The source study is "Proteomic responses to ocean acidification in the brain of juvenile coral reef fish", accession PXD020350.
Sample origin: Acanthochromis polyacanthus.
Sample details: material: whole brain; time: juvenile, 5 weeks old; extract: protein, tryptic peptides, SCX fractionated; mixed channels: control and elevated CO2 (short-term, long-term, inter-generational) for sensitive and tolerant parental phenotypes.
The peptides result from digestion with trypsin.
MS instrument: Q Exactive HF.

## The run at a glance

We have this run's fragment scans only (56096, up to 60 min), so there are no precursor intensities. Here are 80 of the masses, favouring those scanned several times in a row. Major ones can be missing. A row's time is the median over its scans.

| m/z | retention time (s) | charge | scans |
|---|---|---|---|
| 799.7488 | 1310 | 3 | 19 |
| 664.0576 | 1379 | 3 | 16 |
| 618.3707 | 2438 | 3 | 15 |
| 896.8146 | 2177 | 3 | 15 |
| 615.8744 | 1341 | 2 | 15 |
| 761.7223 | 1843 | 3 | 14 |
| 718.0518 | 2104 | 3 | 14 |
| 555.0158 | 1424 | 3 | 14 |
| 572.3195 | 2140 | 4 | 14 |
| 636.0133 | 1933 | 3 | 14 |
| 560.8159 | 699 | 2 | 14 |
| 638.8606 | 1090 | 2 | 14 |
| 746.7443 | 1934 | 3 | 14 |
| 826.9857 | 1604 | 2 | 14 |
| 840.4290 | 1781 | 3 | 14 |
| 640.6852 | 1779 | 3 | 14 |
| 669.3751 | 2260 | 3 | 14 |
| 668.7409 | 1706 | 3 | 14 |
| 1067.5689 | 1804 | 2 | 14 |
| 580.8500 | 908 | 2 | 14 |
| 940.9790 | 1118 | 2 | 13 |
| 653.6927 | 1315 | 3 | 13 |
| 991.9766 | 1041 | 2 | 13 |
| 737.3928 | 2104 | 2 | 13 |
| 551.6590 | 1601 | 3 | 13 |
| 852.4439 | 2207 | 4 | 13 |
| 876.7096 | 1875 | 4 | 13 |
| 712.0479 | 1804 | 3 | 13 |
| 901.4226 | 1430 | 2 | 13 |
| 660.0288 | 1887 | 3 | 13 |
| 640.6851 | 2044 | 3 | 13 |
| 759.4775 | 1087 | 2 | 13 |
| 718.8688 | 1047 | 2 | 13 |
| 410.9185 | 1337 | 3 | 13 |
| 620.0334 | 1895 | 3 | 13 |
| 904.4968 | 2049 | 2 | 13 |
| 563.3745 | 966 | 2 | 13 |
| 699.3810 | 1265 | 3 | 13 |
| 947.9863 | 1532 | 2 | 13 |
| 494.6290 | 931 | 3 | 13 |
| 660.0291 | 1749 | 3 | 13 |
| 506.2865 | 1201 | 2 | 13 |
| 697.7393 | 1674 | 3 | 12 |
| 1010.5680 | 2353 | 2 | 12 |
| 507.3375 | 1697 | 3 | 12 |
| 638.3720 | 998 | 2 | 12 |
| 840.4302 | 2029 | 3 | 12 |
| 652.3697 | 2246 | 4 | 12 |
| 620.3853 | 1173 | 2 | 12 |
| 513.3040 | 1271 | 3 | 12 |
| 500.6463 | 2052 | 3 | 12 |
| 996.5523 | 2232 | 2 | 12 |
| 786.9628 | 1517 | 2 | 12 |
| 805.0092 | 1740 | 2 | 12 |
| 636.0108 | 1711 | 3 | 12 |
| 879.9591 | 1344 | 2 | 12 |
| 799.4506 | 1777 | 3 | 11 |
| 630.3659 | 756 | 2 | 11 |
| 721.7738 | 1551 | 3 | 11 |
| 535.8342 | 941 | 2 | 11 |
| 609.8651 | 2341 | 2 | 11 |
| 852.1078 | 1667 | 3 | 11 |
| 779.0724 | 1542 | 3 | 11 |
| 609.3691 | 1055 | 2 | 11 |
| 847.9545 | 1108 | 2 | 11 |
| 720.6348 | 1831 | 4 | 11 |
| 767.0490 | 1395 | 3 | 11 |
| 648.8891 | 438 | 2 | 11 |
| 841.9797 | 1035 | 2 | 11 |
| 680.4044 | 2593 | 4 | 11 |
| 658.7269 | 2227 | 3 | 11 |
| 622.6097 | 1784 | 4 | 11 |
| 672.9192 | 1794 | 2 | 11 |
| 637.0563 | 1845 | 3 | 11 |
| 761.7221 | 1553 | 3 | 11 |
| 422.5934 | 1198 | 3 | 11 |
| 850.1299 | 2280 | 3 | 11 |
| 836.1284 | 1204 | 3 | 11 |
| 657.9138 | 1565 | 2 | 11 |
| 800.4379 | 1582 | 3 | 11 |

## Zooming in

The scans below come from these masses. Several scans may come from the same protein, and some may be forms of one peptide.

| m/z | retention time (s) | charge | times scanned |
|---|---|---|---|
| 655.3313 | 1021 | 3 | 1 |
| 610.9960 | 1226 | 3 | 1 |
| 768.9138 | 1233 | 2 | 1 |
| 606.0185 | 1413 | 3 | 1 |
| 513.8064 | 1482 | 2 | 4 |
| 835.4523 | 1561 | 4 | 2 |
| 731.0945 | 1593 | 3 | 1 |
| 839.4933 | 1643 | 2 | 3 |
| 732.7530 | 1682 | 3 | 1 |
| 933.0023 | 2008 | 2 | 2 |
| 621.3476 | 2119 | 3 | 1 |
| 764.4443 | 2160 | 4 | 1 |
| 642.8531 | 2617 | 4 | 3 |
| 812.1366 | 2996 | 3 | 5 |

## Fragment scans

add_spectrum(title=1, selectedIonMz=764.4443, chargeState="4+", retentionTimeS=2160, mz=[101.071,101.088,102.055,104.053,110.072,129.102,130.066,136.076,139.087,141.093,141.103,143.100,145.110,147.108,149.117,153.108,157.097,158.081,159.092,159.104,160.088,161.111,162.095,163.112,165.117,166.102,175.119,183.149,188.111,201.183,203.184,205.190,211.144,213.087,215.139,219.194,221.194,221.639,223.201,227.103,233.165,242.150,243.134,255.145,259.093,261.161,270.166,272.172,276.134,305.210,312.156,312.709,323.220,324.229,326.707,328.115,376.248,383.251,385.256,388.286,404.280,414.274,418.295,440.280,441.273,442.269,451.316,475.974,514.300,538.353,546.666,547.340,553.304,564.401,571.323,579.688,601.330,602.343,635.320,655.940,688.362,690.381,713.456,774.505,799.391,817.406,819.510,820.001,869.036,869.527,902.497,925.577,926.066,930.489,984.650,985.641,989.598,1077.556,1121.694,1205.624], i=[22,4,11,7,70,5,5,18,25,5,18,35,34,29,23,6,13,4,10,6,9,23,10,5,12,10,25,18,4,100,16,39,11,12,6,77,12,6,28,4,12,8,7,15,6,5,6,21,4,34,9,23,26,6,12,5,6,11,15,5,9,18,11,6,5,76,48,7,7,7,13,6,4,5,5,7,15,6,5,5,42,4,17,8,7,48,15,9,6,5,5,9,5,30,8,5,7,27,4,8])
Leading candidate: [iTRAQ8plex]-HPILLK[iTRAQ8plex]DPDVLQFLESSELPR - 0.99
Source protein: Sorting nexin-2 (A0A3Q1E999)
Fragment annotation:
ion	m/z
imm Q	101.071
imm E	102.055
imm H	110.072
y1	175.119
b1++	221.639
y2-NH3	255.145
b2-H2O++	261.161
b2++	270.166
y2	272.172
tag ion	305.210
internal PDV	312.156
internal PIL	324.229
b3++	326.707
internal DPD	328.115
b4++	383.251
y3	385.256
a1	414.274
b1	442.269
b7+++	475.974
y4	514.300
b9+++	546.666
b10+++	579.688
y5	601.330
b6++	655.940
y6	688.362
b7++	713.456
internal LLK[iTRAQ8plex]D	774.505
y7-H2O	799.391
y7	817.406
b10++	869.036
b11++	925.577
y8	930.489
b12++	989.598
y9	1077.556
y10	1205.624

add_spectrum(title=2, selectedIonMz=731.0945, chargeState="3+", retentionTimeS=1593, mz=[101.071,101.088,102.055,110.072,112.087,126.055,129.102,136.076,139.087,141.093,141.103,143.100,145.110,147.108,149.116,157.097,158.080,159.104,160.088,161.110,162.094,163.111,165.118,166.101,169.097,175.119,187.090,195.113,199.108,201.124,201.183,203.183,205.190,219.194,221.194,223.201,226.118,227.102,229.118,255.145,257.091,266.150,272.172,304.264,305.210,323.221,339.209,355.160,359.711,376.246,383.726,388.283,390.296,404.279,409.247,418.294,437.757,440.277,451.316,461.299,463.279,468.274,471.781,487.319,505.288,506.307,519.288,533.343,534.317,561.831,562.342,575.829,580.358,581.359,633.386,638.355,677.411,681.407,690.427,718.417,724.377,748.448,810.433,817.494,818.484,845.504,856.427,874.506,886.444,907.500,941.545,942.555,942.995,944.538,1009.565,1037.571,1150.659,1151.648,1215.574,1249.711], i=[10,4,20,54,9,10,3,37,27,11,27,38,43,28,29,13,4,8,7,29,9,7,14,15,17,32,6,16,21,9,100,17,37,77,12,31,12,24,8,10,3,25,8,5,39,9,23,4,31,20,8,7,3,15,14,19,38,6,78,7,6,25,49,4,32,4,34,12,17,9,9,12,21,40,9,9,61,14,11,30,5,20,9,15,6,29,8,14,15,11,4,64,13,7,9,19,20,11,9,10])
Leading candidate: [iTRAQ8plex]-YLHVGYIVPPAPEK[iTRAQ8plex] - 0.99
Source protein: Sorting nexin-2 (A0A3Q1E999)
Fragment annotation:
ion	m/z
imm E	102.055
imm H	110.072
imm Y	136.076
internal PPA	266.150
tag ion	305.210
y3++	339.209
b3++	359.711
b4++	409.247
b5++	437.757
a1	440.277
y1	451.316
b1	468.274
y6++	471.781
b6++	519.288
y2-H2O	562.342
b7++	575.829
y2	580.358
b2	581.359
y3	677.411
a3	690.427
b3	718.417
y4	748.448
b4	817.494
y5	845.504
b5	874.506
y6	942.555
b6	1037.571
b7	1150.659
b8	1249.711

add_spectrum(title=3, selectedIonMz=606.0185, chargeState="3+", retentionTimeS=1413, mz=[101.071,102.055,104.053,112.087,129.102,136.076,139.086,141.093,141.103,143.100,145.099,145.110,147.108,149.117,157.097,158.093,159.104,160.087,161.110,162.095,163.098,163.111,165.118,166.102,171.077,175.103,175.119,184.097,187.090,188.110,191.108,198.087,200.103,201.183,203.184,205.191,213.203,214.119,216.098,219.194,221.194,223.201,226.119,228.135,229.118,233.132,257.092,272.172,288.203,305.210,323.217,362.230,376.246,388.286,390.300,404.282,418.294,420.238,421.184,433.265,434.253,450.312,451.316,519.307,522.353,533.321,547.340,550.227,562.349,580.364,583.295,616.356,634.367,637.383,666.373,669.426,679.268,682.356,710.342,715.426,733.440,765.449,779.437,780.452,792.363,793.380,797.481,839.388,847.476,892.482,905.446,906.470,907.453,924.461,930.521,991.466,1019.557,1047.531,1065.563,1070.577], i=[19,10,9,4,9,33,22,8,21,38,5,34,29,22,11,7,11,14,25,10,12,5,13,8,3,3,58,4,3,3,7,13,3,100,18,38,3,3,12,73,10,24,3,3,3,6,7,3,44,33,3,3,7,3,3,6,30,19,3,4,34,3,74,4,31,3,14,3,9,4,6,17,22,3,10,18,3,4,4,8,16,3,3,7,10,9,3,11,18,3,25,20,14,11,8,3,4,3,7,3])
Leading candidate: [iTRAQ8plex]-ELSVNTAQFAK[iTRAQ8plex] - 0.99
Source protein: Sorting nexin-2 (A0A3Q1E999)
Fragment annotation:
ion	m/z
imm Q	101.071
imm E	102.055
tag ion	305.210
b1	434.253
y1	451.316
y2	522.353
b2	547.340
b3-H2O	616.356
b3	634.367
y3	669.426
b4-H2O	715.426
b4	733.440
y4-NH3	780.452
y4	797.481
b5	847.476
b6-H2O	930.521
b7	1019.557

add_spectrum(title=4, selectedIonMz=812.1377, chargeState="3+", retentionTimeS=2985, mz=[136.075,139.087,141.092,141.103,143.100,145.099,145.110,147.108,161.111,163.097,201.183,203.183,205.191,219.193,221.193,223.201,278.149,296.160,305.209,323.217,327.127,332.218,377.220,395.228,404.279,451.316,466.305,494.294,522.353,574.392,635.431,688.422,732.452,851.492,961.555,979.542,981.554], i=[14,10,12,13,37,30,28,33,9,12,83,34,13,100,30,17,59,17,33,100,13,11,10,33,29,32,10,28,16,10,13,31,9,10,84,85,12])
Leading candidate: unidentified

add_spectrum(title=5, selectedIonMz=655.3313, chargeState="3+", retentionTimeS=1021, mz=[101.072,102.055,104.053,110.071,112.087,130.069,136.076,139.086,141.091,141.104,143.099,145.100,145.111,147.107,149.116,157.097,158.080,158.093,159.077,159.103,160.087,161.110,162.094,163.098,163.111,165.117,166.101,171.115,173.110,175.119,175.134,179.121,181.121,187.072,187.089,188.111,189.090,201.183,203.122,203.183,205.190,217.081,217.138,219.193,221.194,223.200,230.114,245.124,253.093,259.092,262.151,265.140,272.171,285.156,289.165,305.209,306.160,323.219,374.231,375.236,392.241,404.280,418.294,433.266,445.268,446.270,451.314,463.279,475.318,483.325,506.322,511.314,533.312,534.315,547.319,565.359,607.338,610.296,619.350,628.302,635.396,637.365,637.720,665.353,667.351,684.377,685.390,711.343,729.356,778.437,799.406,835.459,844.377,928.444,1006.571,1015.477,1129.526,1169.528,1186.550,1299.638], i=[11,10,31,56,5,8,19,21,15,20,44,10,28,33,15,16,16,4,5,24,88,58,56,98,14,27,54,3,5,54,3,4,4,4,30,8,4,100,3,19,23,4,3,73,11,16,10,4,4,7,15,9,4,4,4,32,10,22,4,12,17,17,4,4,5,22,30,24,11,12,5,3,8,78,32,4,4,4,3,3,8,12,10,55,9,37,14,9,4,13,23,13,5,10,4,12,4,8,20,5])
Leading candidate: [iTRAQ8plex]-SAAMLGNSEDHTALSR - 0.99
Source protein: Sorting nexin-2 (A0A3Q1E999)
Fragment annotation:
ion	m/z
imm E	102.055
imm M	104.053
imm H	110.071
imm R-NH3	112.087
y1-NH3	158.093
y1	175.119
y2-NH3	245.124
y2	262.151
internal LGN	285.156
y3	375.236
b1	392.241
b2-H2O	445.268
y4	446.270
b2	463.279
a3	506.322
b3	534.315
y5	547.319
a4	637.365
b4	665.353
y6-NH3	667.351
y6	684.377
b5	778.437
y7	799.406
b6	835.459
y8	928.444
y9	1015.477
y10	1129.526
y11-NH3	1169.528
y11	1186.550
y12	1299.638

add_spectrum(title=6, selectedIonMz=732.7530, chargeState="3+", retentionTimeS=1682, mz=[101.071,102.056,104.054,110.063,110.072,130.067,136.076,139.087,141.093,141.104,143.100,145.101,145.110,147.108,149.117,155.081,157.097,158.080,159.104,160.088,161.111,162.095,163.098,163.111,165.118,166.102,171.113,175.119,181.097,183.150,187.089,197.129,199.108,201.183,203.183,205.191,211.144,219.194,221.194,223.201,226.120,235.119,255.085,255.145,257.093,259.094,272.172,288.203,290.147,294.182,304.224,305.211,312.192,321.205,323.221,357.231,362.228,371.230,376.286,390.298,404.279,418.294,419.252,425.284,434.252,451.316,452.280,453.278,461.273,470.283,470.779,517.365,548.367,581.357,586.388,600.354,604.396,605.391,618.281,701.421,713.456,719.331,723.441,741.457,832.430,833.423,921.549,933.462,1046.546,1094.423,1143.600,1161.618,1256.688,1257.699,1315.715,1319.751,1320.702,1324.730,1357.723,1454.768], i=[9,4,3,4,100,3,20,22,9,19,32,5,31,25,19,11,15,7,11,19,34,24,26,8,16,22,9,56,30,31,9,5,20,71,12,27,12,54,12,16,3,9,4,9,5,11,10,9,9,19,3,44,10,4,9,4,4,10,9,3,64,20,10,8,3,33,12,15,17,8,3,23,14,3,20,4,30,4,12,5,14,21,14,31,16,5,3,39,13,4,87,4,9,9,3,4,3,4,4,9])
Leading candidate: [iTRAQ8plex]-VLSHPTLPITITAQEDR via the M+1 peak - 0.99
Source protein: Striatin (A0A3Q1GGD4)
Fragment annotation:
ion	m/z
imm Q	101.071
imm E	102.056
imm H	110.072
y1	175.119
y2	290.147
internal PTL-H2O	294.182
tag ion	305.211
internal PTL	312.192
b4-H2O++	362.228
b4++	371.230
a1	376.286
b1	404.279
b6-H2O++	461.273
b6++	470.283
b2	517.365
b3-H2O	586.388
b3	604.396
y5	618.281
a4	713.456
y6	719.331
b4-H2O	723.441
b4	741.457
y7	832.430
b6-H2O	921.549
y8	933.462
y9	1046.546
y10	1143.600
y11	1256.688
y11 isotope	1257.699
y12	1357.723
y13	1454.768

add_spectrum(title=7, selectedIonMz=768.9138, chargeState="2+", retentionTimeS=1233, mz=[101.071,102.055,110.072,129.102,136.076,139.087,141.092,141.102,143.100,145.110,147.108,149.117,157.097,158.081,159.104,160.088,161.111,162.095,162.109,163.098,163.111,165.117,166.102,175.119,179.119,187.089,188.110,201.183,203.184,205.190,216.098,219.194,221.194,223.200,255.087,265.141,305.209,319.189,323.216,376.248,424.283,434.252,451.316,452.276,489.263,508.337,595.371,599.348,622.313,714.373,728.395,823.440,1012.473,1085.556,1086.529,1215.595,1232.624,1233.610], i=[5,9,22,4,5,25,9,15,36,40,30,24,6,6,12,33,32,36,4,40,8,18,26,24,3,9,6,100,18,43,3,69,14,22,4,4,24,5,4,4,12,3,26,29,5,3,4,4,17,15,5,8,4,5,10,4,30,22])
Leading candidate: [iTRAQ8plex]-FFDNNSGK[iTRAQ8plex] - 0.90
Source protein: Striatin (A0A3Q1GGD4)
Fragment annotation:
ion	m/z
tag ion	305.209
a1	424.283
y1	451.316
b1	452.276
y2	508.337
y3	595.371
b2	599.348
b3	714.373
b6-NH3	1012.473
y7	1085.556

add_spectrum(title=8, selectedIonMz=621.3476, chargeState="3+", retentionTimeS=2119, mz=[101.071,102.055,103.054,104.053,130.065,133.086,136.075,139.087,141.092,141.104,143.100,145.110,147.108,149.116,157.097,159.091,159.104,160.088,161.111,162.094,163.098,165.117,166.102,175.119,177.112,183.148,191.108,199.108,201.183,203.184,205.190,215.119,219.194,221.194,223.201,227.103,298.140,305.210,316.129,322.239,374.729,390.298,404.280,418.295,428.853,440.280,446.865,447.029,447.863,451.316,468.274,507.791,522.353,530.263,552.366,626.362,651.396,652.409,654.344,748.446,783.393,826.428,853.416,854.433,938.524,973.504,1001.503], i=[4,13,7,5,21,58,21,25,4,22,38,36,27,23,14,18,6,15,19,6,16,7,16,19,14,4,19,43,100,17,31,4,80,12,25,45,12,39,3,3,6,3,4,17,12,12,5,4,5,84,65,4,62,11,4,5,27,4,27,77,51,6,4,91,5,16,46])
Leading candidate: [iTRAQ8plex]-YWEAFLPEAK[iTRAQ8plex] - 0.99
Source protein: Sorting nexin-2 (A0A3Q1E999)
Fragment annotation:
ion	m/z
imm E	102.055
imm Y	136.075
imm W	159.091
internal PEA	298.140
tag ion	305.210
y4++	374.729
a1	440.280
y1	451.316
b1	468.274
y2	522.353
a2	626.362
y3	651.396
b2	654.344
y4	748.446
b3	783.393
b4	854.433
a5	973.504
b5	1001.503

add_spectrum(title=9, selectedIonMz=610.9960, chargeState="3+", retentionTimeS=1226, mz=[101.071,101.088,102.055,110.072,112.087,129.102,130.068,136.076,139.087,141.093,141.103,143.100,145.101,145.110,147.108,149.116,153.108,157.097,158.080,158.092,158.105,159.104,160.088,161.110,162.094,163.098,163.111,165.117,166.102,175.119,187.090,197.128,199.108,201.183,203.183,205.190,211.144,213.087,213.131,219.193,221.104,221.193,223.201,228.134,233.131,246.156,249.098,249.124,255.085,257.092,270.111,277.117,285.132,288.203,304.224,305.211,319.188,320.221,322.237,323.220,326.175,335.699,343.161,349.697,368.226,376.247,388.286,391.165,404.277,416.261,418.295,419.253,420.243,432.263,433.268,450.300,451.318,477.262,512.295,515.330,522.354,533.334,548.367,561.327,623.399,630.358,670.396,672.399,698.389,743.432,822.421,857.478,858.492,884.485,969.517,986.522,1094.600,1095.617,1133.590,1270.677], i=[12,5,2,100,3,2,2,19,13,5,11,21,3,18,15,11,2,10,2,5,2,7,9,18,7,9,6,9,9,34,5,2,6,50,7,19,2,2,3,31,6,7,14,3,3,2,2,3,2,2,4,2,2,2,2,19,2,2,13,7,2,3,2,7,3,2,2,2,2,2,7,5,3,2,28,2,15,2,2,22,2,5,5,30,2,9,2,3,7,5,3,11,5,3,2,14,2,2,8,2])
Leading candidate: [iTRAQ8plex]-QQHFENLDVQLR - 0.99
Source protein: Sorting nexin-2 (A0A3Q1E999)
Fragment annotation:
ion	m/z
imm Q	101.071
imm E	102.055
imm H	110.072
imm R-NH3	112.087
y1-NH3	158.092
y1	175.119
y2	288.203
tag ion	305.211
internal NLD	343.161
b3++	349.697
y3	416.261
y7-H2O++	420.243
b1	433.268
y4	515.330
a2	533.334
b2	561.327
y5	630.358
a3	670.396
b3	698.389
y6	743.432
y7	857.478
y8-NH3	969.517
y8	986.522
y9	1133.590

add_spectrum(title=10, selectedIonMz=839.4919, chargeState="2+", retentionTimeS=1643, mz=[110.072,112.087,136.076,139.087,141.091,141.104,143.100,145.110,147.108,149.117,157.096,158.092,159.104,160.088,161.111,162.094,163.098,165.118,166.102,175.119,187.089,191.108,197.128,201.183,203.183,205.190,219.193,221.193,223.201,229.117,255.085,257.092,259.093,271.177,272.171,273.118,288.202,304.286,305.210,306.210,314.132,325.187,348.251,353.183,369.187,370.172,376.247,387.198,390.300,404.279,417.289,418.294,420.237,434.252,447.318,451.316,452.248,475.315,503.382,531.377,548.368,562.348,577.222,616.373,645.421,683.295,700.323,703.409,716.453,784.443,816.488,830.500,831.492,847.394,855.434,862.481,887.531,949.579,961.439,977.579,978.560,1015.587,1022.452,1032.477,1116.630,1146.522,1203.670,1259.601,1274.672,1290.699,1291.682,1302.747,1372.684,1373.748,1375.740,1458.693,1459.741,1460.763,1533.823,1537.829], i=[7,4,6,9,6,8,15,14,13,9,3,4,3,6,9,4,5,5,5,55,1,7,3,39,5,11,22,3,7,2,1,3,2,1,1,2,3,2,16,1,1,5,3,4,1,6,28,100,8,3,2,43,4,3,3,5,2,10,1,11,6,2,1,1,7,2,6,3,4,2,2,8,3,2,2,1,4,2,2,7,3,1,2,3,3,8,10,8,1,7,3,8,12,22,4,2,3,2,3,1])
Leading candidate: [iTRAQ8plex]-AVSTQALSSAGLLR - 0.99
Source protein: Sorting nexin-2 (A0A3Q1E999)
Fragment annotation:
ion	m/z
imm R-NH3	112.087
y1-NH3	158.092
y1	175.119
y2-NH3	271.177
y2	288.202
tag ion	305.210
a1	348.251
b1	376.247
a2	447.318
b2	475.315
b3	562.348
y6	616.373
y7	703.409
y8	816.488
parent-H2O++	830.500
b6	862.481
y9	887.531
y10	1015.587
y11	1116.630
y12	1203.670
y13	1302.747
b12-NH3	1373.748
Further peaks fit a co-eluting peptide: [iTRAQ8plex]-LINANFPTDPDR, 2+, precursor 838.95. Ions: y3 387.198, b2 531.377, b3 645.421, y6 700.323, y7 847.394, y8 961.439, y9 1032.477, y11 1259.601, b9 1290.699

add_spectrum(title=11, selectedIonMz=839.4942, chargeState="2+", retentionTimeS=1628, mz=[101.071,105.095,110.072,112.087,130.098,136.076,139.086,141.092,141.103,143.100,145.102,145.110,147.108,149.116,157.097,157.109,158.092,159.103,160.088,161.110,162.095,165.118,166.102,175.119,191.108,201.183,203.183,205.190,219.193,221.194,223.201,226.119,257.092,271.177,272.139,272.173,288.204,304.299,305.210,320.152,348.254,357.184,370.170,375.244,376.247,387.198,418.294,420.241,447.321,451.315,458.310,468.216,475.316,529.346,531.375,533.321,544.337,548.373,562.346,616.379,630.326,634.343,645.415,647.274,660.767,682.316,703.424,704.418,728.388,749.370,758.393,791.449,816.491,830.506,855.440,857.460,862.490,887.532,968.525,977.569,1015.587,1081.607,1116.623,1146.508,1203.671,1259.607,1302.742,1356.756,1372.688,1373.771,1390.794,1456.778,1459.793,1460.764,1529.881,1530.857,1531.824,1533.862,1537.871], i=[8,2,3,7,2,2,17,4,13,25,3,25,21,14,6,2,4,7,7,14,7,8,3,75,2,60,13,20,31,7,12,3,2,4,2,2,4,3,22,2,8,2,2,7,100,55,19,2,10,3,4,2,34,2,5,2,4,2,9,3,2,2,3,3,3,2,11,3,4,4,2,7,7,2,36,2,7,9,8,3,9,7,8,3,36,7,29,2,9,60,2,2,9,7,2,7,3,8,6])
Same precursor as scan 10 and at about the same time. Recurring here: scan 10's y2, y6, y8, y9, y10, y11, y12 and y13.
Leading candidate: [iTRAQ8plex]-AVSTQALSSAGLLR - 0.99
Source protein: Sorting nexin-2 (A0A3Q1E999)
Fragment annotation:
ion	m/z
imm Q	101.071
imm R-NH3	112.087
y1-H2O	157.109
y1-NH3	158.092
y1	175.119
y2-NH3	271.177
y2	288.204
tag ion	305.210
a1	348.254
b1	376.247
a2	447.321
y4	458.310
b2	475.316
y5	529.346
b3-H2O	544.337
b3	562.346
y6	616.379
b5	791.449
y8	816.491
b6	862.490
y9	887.532
y10	1015.587
y11	1116.623
y12	1203.671
y13	1302.742
b12-NH3	1373.771
b12	1390.794
Further peaks fit a co-eluting peptide: [iTRAQ8plex]-LINANFPTDPDR, 2+, precursor 838.95. Ions: y3 387.198, b5 830.506, b6 977.569, y11 1259.607

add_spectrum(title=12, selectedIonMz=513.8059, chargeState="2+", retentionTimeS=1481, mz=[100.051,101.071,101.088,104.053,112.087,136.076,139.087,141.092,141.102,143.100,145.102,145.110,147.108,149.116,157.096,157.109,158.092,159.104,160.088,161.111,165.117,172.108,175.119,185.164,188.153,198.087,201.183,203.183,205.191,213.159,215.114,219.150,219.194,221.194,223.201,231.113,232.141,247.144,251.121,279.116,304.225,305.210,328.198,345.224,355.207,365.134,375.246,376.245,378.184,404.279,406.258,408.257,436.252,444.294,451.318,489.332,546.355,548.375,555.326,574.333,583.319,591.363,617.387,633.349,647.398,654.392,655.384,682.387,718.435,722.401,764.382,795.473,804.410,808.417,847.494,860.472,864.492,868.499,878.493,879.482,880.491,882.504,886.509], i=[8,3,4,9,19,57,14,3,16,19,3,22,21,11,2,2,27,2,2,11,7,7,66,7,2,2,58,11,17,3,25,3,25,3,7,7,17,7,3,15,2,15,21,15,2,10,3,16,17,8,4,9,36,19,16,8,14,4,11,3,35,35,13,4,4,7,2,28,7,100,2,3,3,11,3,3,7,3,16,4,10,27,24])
Leading candidate: not identified

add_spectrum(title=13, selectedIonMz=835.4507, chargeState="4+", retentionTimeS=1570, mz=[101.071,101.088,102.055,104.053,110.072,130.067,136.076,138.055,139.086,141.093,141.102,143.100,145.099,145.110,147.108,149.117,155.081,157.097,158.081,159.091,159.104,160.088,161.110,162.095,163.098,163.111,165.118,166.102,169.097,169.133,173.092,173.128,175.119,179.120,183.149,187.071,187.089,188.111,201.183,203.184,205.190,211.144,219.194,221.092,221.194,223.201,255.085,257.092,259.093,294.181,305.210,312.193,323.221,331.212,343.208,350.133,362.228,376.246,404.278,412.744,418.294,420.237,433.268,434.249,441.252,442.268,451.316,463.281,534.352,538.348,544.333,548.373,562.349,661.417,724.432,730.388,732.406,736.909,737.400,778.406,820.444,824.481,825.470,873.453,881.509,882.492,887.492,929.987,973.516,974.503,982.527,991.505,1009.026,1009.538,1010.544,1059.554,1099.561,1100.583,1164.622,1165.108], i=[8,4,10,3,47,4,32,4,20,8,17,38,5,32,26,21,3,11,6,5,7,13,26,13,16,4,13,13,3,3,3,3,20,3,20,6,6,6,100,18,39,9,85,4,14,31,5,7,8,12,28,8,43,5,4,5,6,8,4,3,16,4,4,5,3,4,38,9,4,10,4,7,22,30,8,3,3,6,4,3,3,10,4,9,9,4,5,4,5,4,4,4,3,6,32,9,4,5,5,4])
Leading candidate: none found

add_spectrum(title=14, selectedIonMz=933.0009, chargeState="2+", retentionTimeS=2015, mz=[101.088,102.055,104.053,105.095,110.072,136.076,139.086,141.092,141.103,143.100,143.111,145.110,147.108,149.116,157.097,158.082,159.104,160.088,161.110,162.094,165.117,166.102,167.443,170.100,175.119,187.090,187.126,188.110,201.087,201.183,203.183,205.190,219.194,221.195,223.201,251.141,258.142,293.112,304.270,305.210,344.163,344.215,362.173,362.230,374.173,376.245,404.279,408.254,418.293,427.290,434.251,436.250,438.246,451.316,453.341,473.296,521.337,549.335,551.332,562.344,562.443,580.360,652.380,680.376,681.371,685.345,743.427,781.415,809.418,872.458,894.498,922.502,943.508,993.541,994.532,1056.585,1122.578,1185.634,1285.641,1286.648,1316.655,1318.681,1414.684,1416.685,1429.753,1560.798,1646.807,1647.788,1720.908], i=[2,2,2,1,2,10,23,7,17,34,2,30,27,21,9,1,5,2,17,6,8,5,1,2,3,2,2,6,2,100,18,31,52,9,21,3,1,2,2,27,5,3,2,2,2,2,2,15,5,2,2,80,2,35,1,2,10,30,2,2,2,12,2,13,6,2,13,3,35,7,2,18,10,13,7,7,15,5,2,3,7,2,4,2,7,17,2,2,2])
Leading candidate: [iTRAQ8plex]-MIMELAEYEK[iTRAQ8plex] - 0.99
Source protein: N-acetyltransferase domain-containing protein (A0A3Q1FZ10)
Fragment annotation:
ion	m/z
imm E	102.055
imm M	104.053
imm Y	136.076
tag ion	305.210
internal IME	374.173
a1	408.254
b1	436.250
y1	451.316
a2	521.337
b2	549.335
y2-H2O	562.344
y2	580.360
a3	652.380
b3	680.376
y3	743.427
b4	809.418
y4	872.458
b5	922.502
y5	943.508
b6	993.541
y6	1056.585
b7	1122.578
y7	1185.634
b8	1285.641
b8 isotope	1286.648
y8	1316.655
b9	1414.684
y9	1429.753

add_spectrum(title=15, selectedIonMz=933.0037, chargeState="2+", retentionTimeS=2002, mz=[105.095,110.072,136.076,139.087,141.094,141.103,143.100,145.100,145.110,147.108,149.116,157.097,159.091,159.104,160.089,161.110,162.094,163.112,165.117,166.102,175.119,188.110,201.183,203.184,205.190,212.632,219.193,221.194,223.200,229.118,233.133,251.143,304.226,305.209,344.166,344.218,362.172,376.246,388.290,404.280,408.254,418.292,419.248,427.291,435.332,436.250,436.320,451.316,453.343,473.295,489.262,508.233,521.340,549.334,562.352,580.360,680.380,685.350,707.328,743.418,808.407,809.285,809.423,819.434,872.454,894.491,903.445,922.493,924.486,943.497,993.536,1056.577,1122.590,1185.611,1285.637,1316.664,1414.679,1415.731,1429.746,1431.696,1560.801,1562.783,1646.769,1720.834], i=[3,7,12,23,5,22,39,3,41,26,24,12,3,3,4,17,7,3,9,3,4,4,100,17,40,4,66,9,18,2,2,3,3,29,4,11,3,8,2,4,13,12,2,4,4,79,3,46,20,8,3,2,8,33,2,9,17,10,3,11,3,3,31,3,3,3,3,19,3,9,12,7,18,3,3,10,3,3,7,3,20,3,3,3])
Same precursor as scan 14 and at about the same time. Recurring here: scan 14's y2, y3, y4, y5, y6, y7, y8 and y9.
Leading candidate: [iTRAQ8plex]-MIMELAEYEK[iTRAQ8plex] - 0.99
Source protein: N-acetyltransferase domain-containing protein (A0A3Q1FZ10)
Fragment annotation:
ion	m/z
imm Y	136.076
tag ion	305.209
a1	408.254
b1	436.250
y1	451.316
a2	521.340
b2	549.334
y2-H2O	562.352
y2	580.360
b3	680.380
y3	743.418
b4	809.423
y4	872.454
b5	922.493
parent-NH3++	924.486
y5	943.497
b6	993.536
y6	1056.577
b7	1122.590
y7	1185.611
b8	1285.637
y8	1316.664
b9	1414.679
y9	1429.746

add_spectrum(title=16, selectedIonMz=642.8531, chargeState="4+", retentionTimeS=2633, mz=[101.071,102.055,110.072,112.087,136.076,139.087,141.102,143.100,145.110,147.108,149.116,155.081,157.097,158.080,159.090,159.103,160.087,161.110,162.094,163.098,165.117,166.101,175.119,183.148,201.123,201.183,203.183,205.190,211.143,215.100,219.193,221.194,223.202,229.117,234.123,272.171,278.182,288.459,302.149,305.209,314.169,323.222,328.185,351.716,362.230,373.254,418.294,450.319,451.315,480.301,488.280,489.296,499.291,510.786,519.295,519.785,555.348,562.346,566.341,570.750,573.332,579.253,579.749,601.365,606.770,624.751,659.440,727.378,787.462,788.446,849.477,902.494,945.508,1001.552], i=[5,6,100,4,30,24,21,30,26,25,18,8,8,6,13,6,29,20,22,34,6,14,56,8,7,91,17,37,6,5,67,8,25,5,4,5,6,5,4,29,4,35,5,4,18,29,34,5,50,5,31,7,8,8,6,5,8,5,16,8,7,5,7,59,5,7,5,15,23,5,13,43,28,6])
Leading candidate: not identified

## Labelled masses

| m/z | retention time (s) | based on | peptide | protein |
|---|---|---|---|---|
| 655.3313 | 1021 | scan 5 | [iTRAQ8plex]-SAAMLGNSEDHTALSR | Sorting nexin-2 (A0A3Q1E999) |
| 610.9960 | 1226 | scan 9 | [iTRAQ8plex]-QQHFENLDVQLR | Sorting nexin-2 (A0A3Q1E999) |
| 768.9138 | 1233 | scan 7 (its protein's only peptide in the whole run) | [iTRAQ8plex]-FFDNNSGK[iTRAQ8plex] | Striatin (A0A3Q1GGD4) (rests on one peptide) |
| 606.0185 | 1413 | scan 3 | [iTRAQ8plex]-ELSVNTAQFAK[iTRAQ8plex] | Sorting nexin-2 (A0A3Q1E999) |
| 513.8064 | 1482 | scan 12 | not assigned | - |
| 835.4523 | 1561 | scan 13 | not assigned | - |
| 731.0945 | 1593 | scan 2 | [iTRAQ8plex]-YLHVGYIVPPAPEK[iTRAQ8plex] | Sorting nexin-2 (A0A3Q1E999) |
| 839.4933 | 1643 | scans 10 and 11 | [iTRAQ8plex]-AVSTQALSSAGLLR | Sorting nexin-2 (A0A3Q1E999) |
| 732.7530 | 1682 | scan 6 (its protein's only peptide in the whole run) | [iTRAQ8plex]-VLSHPTLPITITAQEDR via the M+1 peak | Striatin (A0A3Q1GGD4) (rests on one peptide) |
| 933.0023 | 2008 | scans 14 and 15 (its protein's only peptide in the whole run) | [iTRAQ8plex]-MIMELAEYEK[iTRAQ8plex] | N-acetyltransferase domain-containing protein (A0A3Q1FZ10) (rests on one peptide) |
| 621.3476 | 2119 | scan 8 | [iTRAQ8plex]-YWEAFLPEAK[iTRAQ8plex] | Sorting nexin-2 (A0A3Q1E999) |
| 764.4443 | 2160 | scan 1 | [iTRAQ8plex]-HPILLK[iTRAQ8plex]DPDVLQFLESSELPR | Sorting nexin-2 (A0A3Q1E999) |
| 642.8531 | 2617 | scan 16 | not assigned | - |
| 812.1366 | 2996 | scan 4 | not assigned | - |

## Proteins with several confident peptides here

- Scans 1, 2, 3, 5, 8, 9, 10 and 11: 7 peptides of Sorting nexin-2 (A0A3Q1E999). These scans cover residues 189-202, 240-274, 301-312, 327-353 and 502-511 of its 514 residues.
- Scans 6 and 7: 2 peptides of Striatin (A0A3Q1GGD4). These scans cover residues 671-687 and 691-698 of its 781 residues.